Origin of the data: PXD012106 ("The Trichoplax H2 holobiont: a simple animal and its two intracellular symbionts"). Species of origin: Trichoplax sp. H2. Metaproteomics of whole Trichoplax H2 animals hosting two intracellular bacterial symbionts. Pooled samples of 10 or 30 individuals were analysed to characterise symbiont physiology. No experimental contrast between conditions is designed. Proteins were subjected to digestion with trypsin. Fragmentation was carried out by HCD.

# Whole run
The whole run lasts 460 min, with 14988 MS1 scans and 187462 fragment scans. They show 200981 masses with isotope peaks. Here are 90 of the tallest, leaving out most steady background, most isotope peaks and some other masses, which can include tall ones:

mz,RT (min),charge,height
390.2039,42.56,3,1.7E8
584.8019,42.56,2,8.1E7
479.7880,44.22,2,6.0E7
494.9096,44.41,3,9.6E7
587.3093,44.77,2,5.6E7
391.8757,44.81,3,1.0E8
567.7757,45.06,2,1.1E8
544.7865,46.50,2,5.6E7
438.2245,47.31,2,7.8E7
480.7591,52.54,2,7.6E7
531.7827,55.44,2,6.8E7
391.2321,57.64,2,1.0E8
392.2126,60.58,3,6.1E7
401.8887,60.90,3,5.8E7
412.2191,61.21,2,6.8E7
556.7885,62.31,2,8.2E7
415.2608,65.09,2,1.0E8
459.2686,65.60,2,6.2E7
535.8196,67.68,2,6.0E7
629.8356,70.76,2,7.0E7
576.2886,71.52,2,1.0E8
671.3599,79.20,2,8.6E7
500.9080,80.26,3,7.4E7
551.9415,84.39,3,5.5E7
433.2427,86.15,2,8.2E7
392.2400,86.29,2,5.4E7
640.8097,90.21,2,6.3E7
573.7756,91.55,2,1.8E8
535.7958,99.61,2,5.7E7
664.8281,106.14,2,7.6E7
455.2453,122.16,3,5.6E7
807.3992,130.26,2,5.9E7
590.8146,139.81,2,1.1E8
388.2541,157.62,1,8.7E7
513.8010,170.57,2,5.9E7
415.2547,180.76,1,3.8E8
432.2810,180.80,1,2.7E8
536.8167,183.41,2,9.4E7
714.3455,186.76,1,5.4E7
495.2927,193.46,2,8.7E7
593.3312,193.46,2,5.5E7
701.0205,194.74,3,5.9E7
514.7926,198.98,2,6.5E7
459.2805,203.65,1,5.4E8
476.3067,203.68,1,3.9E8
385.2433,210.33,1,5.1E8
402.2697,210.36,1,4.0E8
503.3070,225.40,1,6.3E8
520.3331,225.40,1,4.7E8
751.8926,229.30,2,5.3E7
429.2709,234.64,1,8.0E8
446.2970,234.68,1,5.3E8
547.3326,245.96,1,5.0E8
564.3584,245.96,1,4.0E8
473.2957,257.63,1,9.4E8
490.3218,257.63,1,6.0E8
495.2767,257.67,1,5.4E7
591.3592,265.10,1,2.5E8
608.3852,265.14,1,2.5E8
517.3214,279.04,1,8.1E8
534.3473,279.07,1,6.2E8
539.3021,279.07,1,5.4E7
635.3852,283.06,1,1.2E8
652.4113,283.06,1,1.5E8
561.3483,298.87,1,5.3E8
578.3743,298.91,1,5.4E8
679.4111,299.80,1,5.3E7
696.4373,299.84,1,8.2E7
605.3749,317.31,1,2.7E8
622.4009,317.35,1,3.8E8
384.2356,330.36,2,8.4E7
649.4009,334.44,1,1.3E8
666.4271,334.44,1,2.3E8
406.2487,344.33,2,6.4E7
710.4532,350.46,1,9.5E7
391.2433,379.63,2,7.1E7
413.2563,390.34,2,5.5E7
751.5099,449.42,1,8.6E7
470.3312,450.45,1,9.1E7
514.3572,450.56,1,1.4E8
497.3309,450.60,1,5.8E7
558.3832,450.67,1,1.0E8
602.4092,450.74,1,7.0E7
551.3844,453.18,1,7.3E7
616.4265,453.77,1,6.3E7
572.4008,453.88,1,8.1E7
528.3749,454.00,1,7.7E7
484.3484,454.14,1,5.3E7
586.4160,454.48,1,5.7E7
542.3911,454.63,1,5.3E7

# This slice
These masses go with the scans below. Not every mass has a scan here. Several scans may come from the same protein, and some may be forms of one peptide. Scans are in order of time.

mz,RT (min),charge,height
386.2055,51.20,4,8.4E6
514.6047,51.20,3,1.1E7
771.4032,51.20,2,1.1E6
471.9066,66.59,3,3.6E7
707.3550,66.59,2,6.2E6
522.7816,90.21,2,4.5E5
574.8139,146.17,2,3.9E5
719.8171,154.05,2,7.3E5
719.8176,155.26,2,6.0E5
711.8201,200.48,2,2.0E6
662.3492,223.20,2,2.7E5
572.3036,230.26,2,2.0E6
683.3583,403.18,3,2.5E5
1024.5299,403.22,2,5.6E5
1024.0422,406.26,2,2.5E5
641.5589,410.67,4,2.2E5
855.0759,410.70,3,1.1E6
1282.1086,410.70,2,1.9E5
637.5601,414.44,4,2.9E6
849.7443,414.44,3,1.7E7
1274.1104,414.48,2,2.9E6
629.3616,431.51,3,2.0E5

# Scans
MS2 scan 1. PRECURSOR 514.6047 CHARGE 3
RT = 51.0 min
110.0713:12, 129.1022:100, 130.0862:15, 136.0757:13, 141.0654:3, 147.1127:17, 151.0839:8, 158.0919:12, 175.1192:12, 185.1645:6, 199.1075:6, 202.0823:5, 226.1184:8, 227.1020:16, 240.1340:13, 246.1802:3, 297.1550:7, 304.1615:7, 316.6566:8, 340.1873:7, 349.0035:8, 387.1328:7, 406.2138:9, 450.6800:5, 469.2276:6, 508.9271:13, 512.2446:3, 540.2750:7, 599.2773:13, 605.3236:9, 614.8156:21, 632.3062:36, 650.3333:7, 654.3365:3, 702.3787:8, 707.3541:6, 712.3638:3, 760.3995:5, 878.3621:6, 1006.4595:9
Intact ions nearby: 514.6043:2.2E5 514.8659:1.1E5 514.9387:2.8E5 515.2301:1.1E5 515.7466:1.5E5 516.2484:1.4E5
Interpretation: KNAPELEKPEC(+57.02)VK
Conf.: confident
Protein: 40S ribosomal protein S15 (TRIADDRAFT_35692, B3RSP2, Trichoplax adhaerens)
Labelled peaks: 129.1022 = y1-18 | 130.0862 = y1-17 | 147.1127 = y1 | 226.1184 = b2-17 | 246.1802 = y2 | 297.1550 = b3-17 | 316.6566 = y5(2+) | 340.1873 = int PEL | 387.1328 = int PEC(+57.02) | 406.2138 = y3 | 469.2276 = int PELE | 508.9271 = p-17(3+) | 540.2750 = b5 | 614.8156 = y10(2+) | 632.3062 = y5 | 650.3333 = y11(2+) | 707.3541 = y12(2+) | 760.3995 = y6

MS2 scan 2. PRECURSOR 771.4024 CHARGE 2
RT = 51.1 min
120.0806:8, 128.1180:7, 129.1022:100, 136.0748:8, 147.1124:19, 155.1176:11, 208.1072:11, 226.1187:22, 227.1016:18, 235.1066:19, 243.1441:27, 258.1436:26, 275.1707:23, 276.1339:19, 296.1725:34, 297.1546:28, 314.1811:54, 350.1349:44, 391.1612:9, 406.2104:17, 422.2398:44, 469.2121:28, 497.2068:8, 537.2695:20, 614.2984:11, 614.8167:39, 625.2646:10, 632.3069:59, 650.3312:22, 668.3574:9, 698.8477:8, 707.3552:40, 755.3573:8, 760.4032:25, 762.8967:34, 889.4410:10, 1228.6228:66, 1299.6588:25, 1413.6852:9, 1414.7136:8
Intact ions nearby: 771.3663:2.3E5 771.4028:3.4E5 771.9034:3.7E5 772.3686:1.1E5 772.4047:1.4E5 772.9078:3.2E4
The same neutral mass as scan 1, at another charge and at about the same time. Shared peaks include that scan's y1, y3, y5, y6, y10(2+), y11(2+) and y12(2+).
Interpretation: KNAPELEKPEC(+57.02)VK
Conf.: confident
Protein: 40S ribosomal protein S15 (TRIADDRAFT_35692, B3RSP2, Trichoplax adhaerens)
Labelled peaks: 129.1022 = y1-18 | 147.1124 = y1 | 226.1187 = b2-17 | 227.1016 = int PE | 243.1441 = b2 | 258.1436 = int EK | 296.1725 = b3-18 | 297.1546 = b3-17 | 314.1811 = b3 | 406.2104 = y3 | 614.2984 = y5-18 | 614.8167 = y10(2+) | 632.3069 = y5 | 650.3312 = y11(2+) | 698.8477 = y12-17(2+) | 707.3552 = y12(2+) | 760.4032 = y6 | 762.8967 = p-17(2+) | 889.4410 = y7 | 1228.6228 = y10 | 1299.6588 = y11 | 1413.6852 = y12

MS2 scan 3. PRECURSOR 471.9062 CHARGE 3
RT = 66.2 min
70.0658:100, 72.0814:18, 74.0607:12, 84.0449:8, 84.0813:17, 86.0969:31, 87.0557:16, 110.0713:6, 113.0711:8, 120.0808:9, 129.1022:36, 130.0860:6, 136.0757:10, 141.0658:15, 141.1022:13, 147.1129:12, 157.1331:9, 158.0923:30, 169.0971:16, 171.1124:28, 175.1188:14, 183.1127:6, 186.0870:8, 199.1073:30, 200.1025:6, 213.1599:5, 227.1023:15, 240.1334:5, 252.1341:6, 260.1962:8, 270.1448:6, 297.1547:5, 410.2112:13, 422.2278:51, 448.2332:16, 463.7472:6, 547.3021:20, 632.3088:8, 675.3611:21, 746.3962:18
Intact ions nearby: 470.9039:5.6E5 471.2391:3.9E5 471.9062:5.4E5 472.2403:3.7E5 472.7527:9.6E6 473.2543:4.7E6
Relative to scan 2, the neutral mass is about 128.09 Da lighter. The peaks in common include scan 2's y1 and y5. Moved by the same mass: scan 2's b3 to 186.0870 (b2 here).
Interpretation: NAPELEKPEC(+57.02)VK
Conf.: probable
Protein: 40S ribosomal protein S15 (TRIADDRAFT_35692, B3RSP2, Trichoplax adhaerens)
Labelled peaks: 70.0658 = imm(P) | 72.0814 = imm(V) | 74.0607 = y1(2+) | 84.0449 = imm(E-18) | 84.0813 = imm(K-17) | 86.0969 = imm(L/I) | 87.0557 = a1 | 129.1022 = y1-18 | 130.0860 = y1-17 | 147.1129 = y1 | 158.0923 = a2 | 186.0870 = b2 | 410.2112 = y10(3+) | 632.3088 = y5

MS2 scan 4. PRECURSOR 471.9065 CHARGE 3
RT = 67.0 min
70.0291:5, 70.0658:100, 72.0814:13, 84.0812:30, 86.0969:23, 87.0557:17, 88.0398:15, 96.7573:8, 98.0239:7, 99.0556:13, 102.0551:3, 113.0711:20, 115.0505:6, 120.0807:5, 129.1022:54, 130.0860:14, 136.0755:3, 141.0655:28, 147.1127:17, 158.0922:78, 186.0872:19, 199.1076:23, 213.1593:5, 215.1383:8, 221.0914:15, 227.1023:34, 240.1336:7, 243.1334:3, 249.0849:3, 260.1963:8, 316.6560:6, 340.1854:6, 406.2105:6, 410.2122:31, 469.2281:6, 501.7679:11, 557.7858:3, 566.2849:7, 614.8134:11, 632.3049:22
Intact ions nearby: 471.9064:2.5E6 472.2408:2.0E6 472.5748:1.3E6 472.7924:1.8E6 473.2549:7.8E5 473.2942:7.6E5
Same precursor as scan 3. Shared peaks include that scan's b2, y1, y5 and y10(3+).
Interpretation: NAPELEKPEC(+57.02)VK
Conf.: confident
Protein: 40S ribosomal protein S15 (TRIADDRAFT_35692, B3RSP2, Trichoplax adhaerens)
Labelled peaks: 70.0658 = imm(P) | 72.0814 = imm(V) | 84.0812 = imm(K-17) | 86.0969 = imm(L/I) | 87.0557 = a1 | 102.0551 = imm(E) | 129.1022 = y1-18 | 130.0860 = y1-17 | 147.1127 = y1 | 158.0922 = a2 | 186.0872 = b2 | 199.1076 = int PE-28 | 215.1383 = int EL-28 | 227.1023 = int PE | 243.1334 = int EL | 316.6560 = y5(2+) | 340.1854 = int PEL | 406.2105 = y3 | 410.2122 = y10(3+) | 469.2281 = int PELE | 501.7679 = y8(2+) | 566.2849 = y9(2+) | 614.8134 = y10(2+) | 632.3049 = y5

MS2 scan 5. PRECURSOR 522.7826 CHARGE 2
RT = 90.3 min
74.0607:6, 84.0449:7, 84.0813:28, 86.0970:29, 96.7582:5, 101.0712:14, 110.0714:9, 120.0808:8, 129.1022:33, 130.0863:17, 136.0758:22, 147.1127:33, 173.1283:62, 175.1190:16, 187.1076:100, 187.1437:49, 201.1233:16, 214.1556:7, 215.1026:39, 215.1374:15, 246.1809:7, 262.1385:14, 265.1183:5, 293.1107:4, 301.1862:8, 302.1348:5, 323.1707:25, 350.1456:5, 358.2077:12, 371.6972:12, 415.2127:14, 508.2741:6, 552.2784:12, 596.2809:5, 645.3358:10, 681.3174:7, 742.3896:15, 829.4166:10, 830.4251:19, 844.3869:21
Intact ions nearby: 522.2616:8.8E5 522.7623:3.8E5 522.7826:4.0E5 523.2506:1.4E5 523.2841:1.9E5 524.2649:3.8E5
Interpretation: TLTEEIGPGK
Conf.: probable
Protein: Methylated-DNA--protein-cysteine methyltransferase (TRIADDRAFT_55441, B3RUW8, Trichoplax adhaerens)
Labelled peaks: 74.0607 = a1 | 84.0449 = imm(E-18) | 84.0813 = imm(K-17) | 86.0970 = imm(L/I) | 129.1022 = y1-18 | 130.0863 = y1-17 | 147.1127 = y1 | 187.1076 = y2-17 | 187.1437 = a2 | 215.1374 = b2 | 301.1862 = y3 | 358.2077 = y4 | 830.4251 = y8
Probable second peptide in the scan: DVSPHDFVK (2+, m/z 522.26): 215.1026 = b2 | 246.1809 = y2 | 302.1348 = b3 | 508.2741 = y4 | 645.3358 = y5 | 742.3896 = y6 | 829.4166 = y7

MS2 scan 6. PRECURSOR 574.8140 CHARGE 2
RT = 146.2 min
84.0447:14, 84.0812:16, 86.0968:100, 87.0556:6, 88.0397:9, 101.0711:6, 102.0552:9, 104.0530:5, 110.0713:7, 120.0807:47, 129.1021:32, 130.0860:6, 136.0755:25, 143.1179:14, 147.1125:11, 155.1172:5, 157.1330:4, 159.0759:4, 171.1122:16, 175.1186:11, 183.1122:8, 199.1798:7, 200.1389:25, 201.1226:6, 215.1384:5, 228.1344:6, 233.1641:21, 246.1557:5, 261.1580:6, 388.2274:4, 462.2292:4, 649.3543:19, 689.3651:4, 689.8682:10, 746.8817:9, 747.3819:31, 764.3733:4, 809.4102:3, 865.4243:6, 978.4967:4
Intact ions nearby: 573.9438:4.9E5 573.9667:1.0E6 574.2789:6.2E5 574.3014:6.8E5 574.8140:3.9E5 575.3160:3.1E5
Interpretation: VAITDPEYIK
Conf.: confident
Protein: Cytochrome P450 (TRIADDRAFT_59488, B3S5V5, Trichoplax adhaerens)
Labelled peaks: 84.0447 = imm(E-18) | 84.0812 = imm(K-17) | 86.0968 = imm(L/I) | 88.0397 = imm(D) | 102.0552 = imm(E) | 129.1021 = y1-18 | 130.0860 = y1-17 | 136.0755 = imm(Y) | 143.1179 = a2 | 147.1125 = y1 | 171.1122 = b2 | 649.3543 = y5 | 764.3733 = y6 | 865.4243 = y7 | 978.4967 = y8

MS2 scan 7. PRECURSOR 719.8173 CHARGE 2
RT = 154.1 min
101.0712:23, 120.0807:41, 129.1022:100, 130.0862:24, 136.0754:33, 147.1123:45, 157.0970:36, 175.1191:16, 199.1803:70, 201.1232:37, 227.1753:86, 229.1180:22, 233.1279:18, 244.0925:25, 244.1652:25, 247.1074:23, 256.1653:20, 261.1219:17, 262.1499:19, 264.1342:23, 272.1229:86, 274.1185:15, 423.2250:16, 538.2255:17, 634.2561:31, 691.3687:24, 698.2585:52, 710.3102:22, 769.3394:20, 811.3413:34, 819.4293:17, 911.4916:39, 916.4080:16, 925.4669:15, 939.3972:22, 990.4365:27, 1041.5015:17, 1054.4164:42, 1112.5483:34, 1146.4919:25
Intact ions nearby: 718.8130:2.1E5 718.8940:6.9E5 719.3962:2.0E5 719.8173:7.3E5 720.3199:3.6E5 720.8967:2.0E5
Interpretation: GVDLDQLC(+57.02)EM(+15.99)SR
Conf.: confident
Protein: 40S ribosomal protein S15 (TRIADDRAFT_35692, B3RSP2, Trichoplax adhaerens)
Labelled peaks: 101.0712 = imm(Q) | 129.1022 = a2 | 157.0970 = b2 | 175.1191 = y1 | 262.1499 = y2 | 272.1229 = b3 | 538.2255 = y4 | 634.2561 = y5-64 | 698.2585 = y5 | 811.3413 = y6 | 939.3972 = y7 | 1054.4164 = y8

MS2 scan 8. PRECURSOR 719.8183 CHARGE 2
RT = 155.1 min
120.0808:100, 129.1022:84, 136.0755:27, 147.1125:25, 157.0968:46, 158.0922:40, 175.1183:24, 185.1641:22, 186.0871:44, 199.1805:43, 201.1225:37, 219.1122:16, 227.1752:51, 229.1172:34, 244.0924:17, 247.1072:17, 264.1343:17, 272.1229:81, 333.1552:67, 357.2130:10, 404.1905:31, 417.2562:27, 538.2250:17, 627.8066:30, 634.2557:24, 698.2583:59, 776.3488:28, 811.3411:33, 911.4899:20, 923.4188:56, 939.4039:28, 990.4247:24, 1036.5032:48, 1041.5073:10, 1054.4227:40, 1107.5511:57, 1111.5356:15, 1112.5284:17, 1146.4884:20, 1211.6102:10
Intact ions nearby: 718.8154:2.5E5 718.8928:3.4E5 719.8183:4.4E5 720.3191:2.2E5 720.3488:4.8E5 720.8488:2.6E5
Same precursor as scan 7. Shared peaks include that scan's b2, b3, y1, y4, y5, y6, y7 and y8.
Interpretation: GVDLDQLC(+57.02)EM(+15.99)SR
Conf.: confident
Protein: 40S ribosomal protein S15 (TRIADDRAFT_35692, B3RSP2, Trichoplax adhaerens)
Labelled peaks: 129.1022 = a2 | 157.0968 = b2 | 158.0922 = y1-17 | 175.1183 = y1 | 272.1229 = b3 | 538.2250 = y4 | 634.2557 = y5-64 | 698.2583 = y5 | 811.3411 = y6 | 939.4039 = y7 | 990.4247 = y8-64 | 1054.4227 = y8
Probable second peptide in the scan: NAFALFDEDGKGR (2+, m/z 720.35): 186.0871 = b2 | 333.1552 = b3 | 404.1905 = b4 | 417.2562 = y4 | 776.3488 = y7 | 923.4188 = y8 | 1036.5032 = y9

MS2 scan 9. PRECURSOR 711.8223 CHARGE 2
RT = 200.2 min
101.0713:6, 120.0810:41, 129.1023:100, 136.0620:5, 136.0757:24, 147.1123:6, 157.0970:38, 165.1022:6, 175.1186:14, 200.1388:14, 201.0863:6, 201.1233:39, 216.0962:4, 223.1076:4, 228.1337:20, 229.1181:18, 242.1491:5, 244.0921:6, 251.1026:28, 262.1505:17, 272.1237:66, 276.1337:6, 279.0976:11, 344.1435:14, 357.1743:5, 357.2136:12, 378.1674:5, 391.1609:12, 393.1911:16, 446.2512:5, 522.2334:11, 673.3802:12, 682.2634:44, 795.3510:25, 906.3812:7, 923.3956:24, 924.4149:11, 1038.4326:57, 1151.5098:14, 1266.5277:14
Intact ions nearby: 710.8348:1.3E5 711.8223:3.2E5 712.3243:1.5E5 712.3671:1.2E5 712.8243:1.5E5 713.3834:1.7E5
Against scan 7, this peptide measures about 15.99 Da lighter. Shared peaks include scan 7's b2, b3, y1 and y2. Moved by the same mass: scan 7's y4 to 522.2334, y5 to 682.2634, y6 to 795.3510, y8 to 1038.4326.
Interpretation: GVDLDQLC(+57.02)EMSR
Conf.: confident
Protein: 40S ribosomal protein S15 (TRIADDRAFT_35692, B3RSP2, Trichoplax adhaerens)
Labelled peaks: 101.0713 = imm(Q) | 129.1023 = a2 | 157.0970 = b2 | 175.1186 = y1 | 201.1233 = int DL-28 | 216.0962 = int DQ-28 | 229.1181 = int DL | 242.1491 = int QL | 244.0921 = int DQ | 262.1505 = y2 | 272.1237 = b3 | 344.1435 = int DLD | 357.1743 = int LDQ | 393.1911 = y3 | 522.2334 = y4 | 682.2634 = y5 | 795.3510 = y6 | 906.3812 = y7-17 | 1038.4326 = y8 | 1151.5098 = y9

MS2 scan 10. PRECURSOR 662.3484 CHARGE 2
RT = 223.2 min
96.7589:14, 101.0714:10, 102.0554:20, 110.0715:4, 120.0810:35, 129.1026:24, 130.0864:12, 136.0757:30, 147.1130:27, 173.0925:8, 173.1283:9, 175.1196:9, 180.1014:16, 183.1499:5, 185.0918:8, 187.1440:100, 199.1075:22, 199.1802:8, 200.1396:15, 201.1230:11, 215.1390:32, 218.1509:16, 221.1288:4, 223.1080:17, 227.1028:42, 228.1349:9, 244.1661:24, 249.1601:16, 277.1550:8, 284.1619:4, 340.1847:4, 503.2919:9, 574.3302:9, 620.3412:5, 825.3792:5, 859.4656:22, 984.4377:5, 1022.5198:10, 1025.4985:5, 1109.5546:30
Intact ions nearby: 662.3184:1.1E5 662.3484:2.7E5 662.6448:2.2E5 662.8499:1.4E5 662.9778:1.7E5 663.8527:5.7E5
Interpretation: TISYGDLASLAGR
Conf.: confident
Protein: Methylated-DNA--protein-cysteine methyltransferase (TRIADDRAFT_55441, B3RUW8, Trichoplax adhaerens)
Labelled peaks: 136.0757 = imm(Y) | 175.1196 = y1 | 187.1440 = a2 | 215.1390 = b2 | 284.1619 = b3-18 | 503.2919 = y5 | 574.3302 = y6 | 859.4656 = y9 | 1022.5198 = y10 | 1109.5546 = y11

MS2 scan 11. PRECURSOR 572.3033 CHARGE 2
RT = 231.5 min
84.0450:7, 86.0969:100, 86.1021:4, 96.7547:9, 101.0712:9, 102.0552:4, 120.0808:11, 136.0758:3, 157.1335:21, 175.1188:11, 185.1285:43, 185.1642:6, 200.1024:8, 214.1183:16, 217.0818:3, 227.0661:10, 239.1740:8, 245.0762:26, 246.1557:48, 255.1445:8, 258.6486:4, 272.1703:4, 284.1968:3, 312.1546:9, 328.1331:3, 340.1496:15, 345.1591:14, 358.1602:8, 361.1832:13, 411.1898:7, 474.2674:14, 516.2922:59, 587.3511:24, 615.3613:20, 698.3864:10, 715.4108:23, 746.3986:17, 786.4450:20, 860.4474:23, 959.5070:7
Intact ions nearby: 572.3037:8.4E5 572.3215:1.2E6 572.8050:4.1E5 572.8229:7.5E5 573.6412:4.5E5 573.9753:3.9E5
Interpretation: EDLAQLLDAR
Conf.: confident
Protein: 40S ribosomal protein S15 (TRIADDRAFT_35692, B3RSP2, Trichoplax adhaerens)
Labelled peaks: 84.0450 = imm(E-18) | 86.0969 = imm(L/I) | 101.0712 = imm(Q) | 102.0552 = a1 | 157.1335 = int LA-28 | 175.1188 = y1 | 185.1285 = int LA | 200.1024 = int AQ | 217.0818 = a2 | 227.0661 = b2-18 | 245.0762 = b2 | 246.1557 = y2 | 340.1496 = b3-18 | 358.1602 = b3 | 361.1832 = y3 | 411.1898 = b4-18 | 474.2674 = y4 | 587.3511 = y5 | 698.3864 = y6-17 | 715.4108 = y6 | 786.4450 = y7

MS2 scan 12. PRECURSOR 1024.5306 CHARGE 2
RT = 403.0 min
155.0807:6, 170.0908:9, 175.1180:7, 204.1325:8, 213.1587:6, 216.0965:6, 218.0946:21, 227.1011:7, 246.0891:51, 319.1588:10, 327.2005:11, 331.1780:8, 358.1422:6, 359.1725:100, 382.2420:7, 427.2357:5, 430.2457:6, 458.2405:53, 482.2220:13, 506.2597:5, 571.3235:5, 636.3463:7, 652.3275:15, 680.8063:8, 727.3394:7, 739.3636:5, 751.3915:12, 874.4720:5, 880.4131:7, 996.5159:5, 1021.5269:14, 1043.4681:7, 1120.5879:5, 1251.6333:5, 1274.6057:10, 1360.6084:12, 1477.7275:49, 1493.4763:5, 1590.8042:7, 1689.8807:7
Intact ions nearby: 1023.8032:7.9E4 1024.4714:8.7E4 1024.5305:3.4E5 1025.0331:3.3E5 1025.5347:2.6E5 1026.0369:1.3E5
Interpretation: NMIVLPEMVGNVVGIYN(+0.98)GK
Conf.: confident
Protein: 40S ribosomal protein S15 (TRIADDRAFT_35692, B3RSP2, Trichoplax adhaerens)
Labelled peaks: 204.1325 = y2 | 213.1587 = int IV | 218.0946 = a2 | 227.1011 = int PE | 246.0891 = b2 | 319.1588 = y3 | 331.1780 = a3 | 358.1422 = int PEM | 359.1725 = b3 | 430.2457 = a4 | 458.2405 = b4 | 482.2220 = y4 | 571.3235 = b5 | 652.3275 = y6 | 739.3636 = y14(2+) | 751.3915 = y7 | 1021.5269 = y10 | 1120.5879 = y11 | 1251.6333 = y12 | 1477.7275 = y14 | 1590.8042 = y15 | 1689.8807 = y16

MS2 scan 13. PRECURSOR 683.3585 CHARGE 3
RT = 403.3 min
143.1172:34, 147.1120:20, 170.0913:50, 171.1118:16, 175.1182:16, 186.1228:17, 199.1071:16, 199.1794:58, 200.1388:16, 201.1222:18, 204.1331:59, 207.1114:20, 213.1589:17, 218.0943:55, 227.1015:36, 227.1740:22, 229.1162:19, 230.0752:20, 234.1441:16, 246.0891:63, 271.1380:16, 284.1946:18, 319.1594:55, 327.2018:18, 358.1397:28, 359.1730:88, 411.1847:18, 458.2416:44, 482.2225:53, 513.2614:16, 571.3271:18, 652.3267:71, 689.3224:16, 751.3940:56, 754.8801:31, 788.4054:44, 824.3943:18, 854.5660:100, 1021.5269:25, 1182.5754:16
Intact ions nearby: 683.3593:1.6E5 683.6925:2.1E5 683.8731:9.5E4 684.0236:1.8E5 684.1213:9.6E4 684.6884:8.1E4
Same neutral mass as scan 12, in a different charge state and at about the same time. Shared peaks include that scan's b4, b5, y2, y3, y4, y6, y7 and y10.
Interpretation: NMIVLPEMVGNVVGIYN(+0.98)GK
Conf.: confident
Protein: 40S ribosomal protein S15 (TRIADDRAFT_35692, B3RSP2, Trichoplax adhaerens)
Labelled peaks: 143.1172 = int GI-28 | 147.1120 = y1 | 171.1118 = int GI | 186.1228 = y2-18 | 199.1071 = int PE-28 | 204.1331 = y2 | 213.1589 = int IV | 218.0943 = a2 | 227.1015 = int PE | 246.0891 = b2 | 271.1380 = int VGN | 319.1594 = y3 | 358.1397 = int PEM | 359.1730 = b3 | 458.2416 = b4 | 482.2225 = y4 | 571.3271 = b5 | 652.3267 = y6 | 751.3940 = y7 | 1021.5269 = y10

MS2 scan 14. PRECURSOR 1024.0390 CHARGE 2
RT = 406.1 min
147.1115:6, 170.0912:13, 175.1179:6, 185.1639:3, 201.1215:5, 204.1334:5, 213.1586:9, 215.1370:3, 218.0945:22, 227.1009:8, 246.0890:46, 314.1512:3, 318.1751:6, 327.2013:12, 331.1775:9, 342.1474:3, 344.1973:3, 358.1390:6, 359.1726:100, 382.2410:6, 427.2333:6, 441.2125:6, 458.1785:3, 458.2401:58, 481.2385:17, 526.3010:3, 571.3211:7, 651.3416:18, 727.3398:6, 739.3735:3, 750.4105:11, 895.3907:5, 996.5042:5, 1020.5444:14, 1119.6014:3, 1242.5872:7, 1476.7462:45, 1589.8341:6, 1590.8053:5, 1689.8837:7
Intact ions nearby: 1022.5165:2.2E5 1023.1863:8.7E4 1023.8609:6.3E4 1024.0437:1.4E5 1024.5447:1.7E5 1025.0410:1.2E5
Relative to scan 12, the neutral mass is about 0.98 Da lighter. The peaks in common include that scan's b2, b3, b4, b5 and y2. Shifted by that mass: scan 12's y3 to 318.1751, y4 to 481.2385, y6 to 651.3416, y7 to 750.4105, y10 to 1020.5444.
Interpretation: NMIVLPEMVGNVVGIYNGK
Conf.: confident
Protein: 40S ribosomal protein S15 (TRIADDRAFT_35692, B3RSP2, Trichoplax adhaerens)
Labelled peaks: 147.1115 = y1 | 185.1639 = int IV-28 | 204.1334 = y2 | 213.1586 = int IV | 218.0945 = a2 | 227.1009 = int PE | 246.0890 = b2 | 318.1751 = y3 | 331.1775 = a3 | 342.1474 = b3-17 | 344.1973 = int MIV | 358.1390 = int PEM | 359.1726 = b3 | 441.2125 = b4-17 | 458.2401 = b4 | 481.2385 = y4 | 571.3211 = b5 | 651.3416 = y6 | 750.4105 = y7 | 1020.5444 = y10 | 1119.6014 = y11 | 1476.7462 = y14 | 1589.8341 = y15

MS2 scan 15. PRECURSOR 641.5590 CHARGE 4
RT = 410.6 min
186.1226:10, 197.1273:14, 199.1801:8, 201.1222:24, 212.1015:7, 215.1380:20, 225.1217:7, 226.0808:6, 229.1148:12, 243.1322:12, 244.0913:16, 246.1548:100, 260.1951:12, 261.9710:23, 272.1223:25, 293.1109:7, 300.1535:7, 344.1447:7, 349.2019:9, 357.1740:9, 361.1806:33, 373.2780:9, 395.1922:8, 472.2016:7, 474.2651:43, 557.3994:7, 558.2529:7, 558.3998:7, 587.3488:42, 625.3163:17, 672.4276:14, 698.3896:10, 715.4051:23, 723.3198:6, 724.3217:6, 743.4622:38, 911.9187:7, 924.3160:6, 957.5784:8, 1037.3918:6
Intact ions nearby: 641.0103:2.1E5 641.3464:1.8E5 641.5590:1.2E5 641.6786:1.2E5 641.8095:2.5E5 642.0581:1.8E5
Compared with scan 11, this peptide measures about 1419.61 Da heavier. Shared peaks include scan 11's y2, y3, y4, y5 and y6.
Interpretation: GVDLDQLC(+57.02)EM(+15.99)SREDLAQLLDAR
Conf.: probable
Protein: 40S ribosomal protein S15 (TRIADDRAFT_35692, B3RSP2, Trichoplax adhaerens)
Labelled peaks: 201.1222 = int DL-28 | 229.1148 = int DL | 244.0913 = int DQ | 246.1548 = y2 | 272.1223 = b3 | 300.1535 = int DLA | 344.1447 = int DLD | 349.2019 = y6-18(2+) | 357.1740 = int LDQ | 361.1806 = y3 | 472.2016 = int DLDQ | 474.2651 = y4 | 587.3488 = y5 | 715.4051 = y6 | 911.9187 = y15(2+)
Probable second peptide in the scan: ELSTYELENVADALILK (3+, m/z 641.01): 243.1322 = b2 | 260.1951 = y2 | 373.2780 = y3 | 557.3994 = y5 | 672.4276 = y6 | 723.3198 = b6 | 743.4622 = y7

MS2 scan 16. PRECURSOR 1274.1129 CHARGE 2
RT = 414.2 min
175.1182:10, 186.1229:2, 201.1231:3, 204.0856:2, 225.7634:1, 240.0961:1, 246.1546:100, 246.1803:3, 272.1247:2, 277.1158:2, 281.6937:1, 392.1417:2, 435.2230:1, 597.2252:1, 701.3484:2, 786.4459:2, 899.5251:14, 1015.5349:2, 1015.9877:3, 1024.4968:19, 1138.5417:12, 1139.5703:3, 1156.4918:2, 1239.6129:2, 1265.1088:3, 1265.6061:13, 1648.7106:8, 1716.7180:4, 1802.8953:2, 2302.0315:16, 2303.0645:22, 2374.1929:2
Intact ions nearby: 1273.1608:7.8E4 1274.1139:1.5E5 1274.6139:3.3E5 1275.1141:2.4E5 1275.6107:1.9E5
Against scan 11, the neutral mass is about 1403.62 Da heavier. Recurring here: that scan's y1, y2 and y7. Shifted by that mass: scan 11's b2 to 1648.7106 (b14 here).
Interpretation: GVDLDQLC(+57.02)EMSREDLAQLLDAR
Conf.: probable
Protein: 40S ribosomal protein S15 (TRIADDRAFT_35692, B3RSP2, Trichoplax adhaerens)
Labelled peaks: 175.1182 = y1 | 246.1546 = y2 | 272.1247 = b3 | 786.4459 = y7 | 899.5251 = y8 | 1015.9877 = y17-17(2+) | 1024.4968 = y17(2+) | 1138.5417 = y19(2+) | 1265.1088 = p-18(2+) | 1265.6061 = p-17(2+) | 1648.7106 = b14 | 2302.0315 = b20

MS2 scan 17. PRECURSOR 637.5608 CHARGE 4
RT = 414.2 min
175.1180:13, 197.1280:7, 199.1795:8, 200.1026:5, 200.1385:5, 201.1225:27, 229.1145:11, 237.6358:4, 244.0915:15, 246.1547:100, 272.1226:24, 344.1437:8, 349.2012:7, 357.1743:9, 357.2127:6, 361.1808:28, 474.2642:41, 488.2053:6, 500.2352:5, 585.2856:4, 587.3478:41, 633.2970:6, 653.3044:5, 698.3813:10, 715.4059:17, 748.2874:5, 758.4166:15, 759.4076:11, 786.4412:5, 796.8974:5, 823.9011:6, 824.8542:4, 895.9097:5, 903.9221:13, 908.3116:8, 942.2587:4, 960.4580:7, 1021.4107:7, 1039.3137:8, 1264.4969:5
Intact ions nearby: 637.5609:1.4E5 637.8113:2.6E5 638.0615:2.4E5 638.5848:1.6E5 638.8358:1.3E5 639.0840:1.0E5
Same neutral mass as scan 16, at another charge and at about the same time. The peaks in common include that scan's b3, y1, y2 and y7.
Interpretation: GVDLDQLC(+57.02)EMSREDLAQLLDAR
Conf.: confident
Protein: 40S ribosomal protein S15 (TRIADDRAFT_35692, B3RSP2, Trichoplax adhaerens)
Labelled peaks: 175.1180 = y1 | 200.1026 = int AQ | 237.6358 = y4(2+) | 244.0915 = int DQ | 246.1547 = y2 | 272.1226 = b3 | 344.1437 = int DLD | 349.2012 = y6-18(2+) | 357.1743 = int LDQ | 361.1808 = y3 | 474.2642 = y4 | 488.2053 = int SRED | 500.2352 = b5 | 587.3478 = y5 | 633.2970 = p-17(4+) | 698.3813 = y6-17 | 715.4059 = y6 | 786.4412 = y7 | 823.9011 = y14(2+) | 903.9221 = y15(2+) | 960.4580 = y16(2+)

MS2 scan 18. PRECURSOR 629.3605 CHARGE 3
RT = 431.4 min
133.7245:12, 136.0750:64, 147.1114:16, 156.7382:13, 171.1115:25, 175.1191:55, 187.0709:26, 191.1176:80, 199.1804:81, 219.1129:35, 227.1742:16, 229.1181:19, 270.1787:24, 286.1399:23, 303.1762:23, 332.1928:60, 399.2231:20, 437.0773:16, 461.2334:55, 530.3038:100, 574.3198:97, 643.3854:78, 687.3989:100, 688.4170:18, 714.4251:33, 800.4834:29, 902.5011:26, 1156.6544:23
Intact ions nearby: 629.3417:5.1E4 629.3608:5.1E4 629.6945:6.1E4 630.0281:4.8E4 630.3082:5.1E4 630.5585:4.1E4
Interpretation: AFLGDLIGEGLLLLEGQK
Conf.: probable
Protein: Cytochrome P450 (TRIADDRAFT_59488, B3S5V5, Trichoplax adhaerens)
Labelled peaks: 147.1114 = y1 | 171.1115 = int LG | 187.0709 = int GE | 191.1176 = a2 | 199.1804 = int LI-28 | 219.1129 = b2 | 227.1742 = int LI | 229.1181 = int DL | 286.1399 = int LGD | 332.1928 = b3 | 399.2231 = int LGDL | 461.2334 = y4 | 574.3198 = y5 | 687.3989 = y6 | 800.4834 = y7 | 1156.6544 = y11

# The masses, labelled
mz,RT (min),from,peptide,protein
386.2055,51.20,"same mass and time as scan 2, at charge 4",KNAPELEKPEC(+57.02)VK,40S ribosomal protein S15 (B3RSP2)
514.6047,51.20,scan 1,KNAPELEKPEC(+57.02)VK,40S ribosomal protein S15 (B3RSP2)
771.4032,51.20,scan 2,KNAPELEKPEC(+57.02)VK,40S ribosomal protein S15 (B3RSP2)
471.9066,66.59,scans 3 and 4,NAPELEKPEC(+57.02)VK,40S ribosomal protein S15 (B3RSP2)
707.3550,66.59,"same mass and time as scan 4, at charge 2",NAPELEKPEC(+57.02)VK,40S ribosomal protein S15 (B3RSP2)
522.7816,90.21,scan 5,TLTEEIGPGK,Methylated-DNA--protein-cysteine methyltransferase (B3RUW8)
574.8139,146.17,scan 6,VAITDPEYIK,Cytochrome P450 (B3S5V5)
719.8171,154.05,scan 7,GVDLDQLC(+57.02)EM(+15.99)SR,40S ribosomal protein S15 (B3RSP2)
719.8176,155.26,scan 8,GVDLDQLC(+57.02)EM(+15.99)SR,40S ribosomal protein S15 (B3RSP2)
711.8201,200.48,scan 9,GVDLDQLC(+57.02)EMSR,40S ribosomal protein S15 (B3RSP2)
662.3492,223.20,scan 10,TISYGDLASLAGR,Methylated-DNA--protein-cysteine methyltransferase (B3RUW8)
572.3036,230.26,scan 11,EDLAQLLDAR,40S ribosomal protein S15 (B3RSP2)
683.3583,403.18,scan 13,NMIVLPEMVGNVVGIYN(+0.98)GK,40S ribosomal protein S15 (B3RSP2)
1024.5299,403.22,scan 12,NMIVLPEMVGNVVGIYN(+0.98)GK,40S ribosomal protein S15 (B3RSP2)
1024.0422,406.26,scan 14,NMIVLPEMVGNVVGIYNGK,40S ribosomal protein S15 (B3RSP2)
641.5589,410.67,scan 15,GVDLDQLC(+57.02)EM(+15.99)SREDLAQLLDAR,40S ribosomal protein S15 (B3RSP2)
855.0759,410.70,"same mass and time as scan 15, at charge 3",GVDLDQLC(+57.02)EM(+15.99)SREDLAQLLDAR,40S ribosomal protein S15 (B3RSP2)
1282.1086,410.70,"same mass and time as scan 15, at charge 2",GVDLDQLC(+57.02)EM(+15.99)SREDLAQLLDAR,40S ribosomal protein S15 (B3RSP2)
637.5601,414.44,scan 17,GVDLDQLC(+57.02)EMSREDLAQLLDAR,40S ribosomal protein S15 (B3RSP2)
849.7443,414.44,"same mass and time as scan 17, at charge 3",GVDLDQLC(+57.02)EMSREDLAQLLDAR,40S ribosomal protein S15 (B3RSP2)
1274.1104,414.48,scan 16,GVDLDQLC(+57.02)EMSREDLAQLLDAR,40S ribosomal protein S15 (B3RSP2)
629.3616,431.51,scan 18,AFLGDLIGEGLLLLEGQK,Cytochrome P450 (B3S5V5)

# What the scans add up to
- Scans 1, 2, 3, 4, 7, 8, 9, 11, 12, 13, 14, 15, 16 and 17: 6 peptides of 40S ribosomal protein S15 (TRIADDRAFT_35692, B3RSP2, Trichoplax adhaerens). These scans cover residues 19-40, 65-77 and 82-100 of its 145 residues.
- Scans 5 and 10: 2 peptides of Methylated-DNA--protein-cysteine methyltransferase (TRIADDRAFT_55441, B3RUW8, Trichoplax adhaerens). These scans cover residues 96-118 of its 172 residues.
- Scans 6 and 18: 2 peptides of Cytochrome P450 (TRIADDRAFT_59488, B3S5V5, Trichoplax adhaerens). These scans cover residues 84-93 and 111-128 of its 492 residues.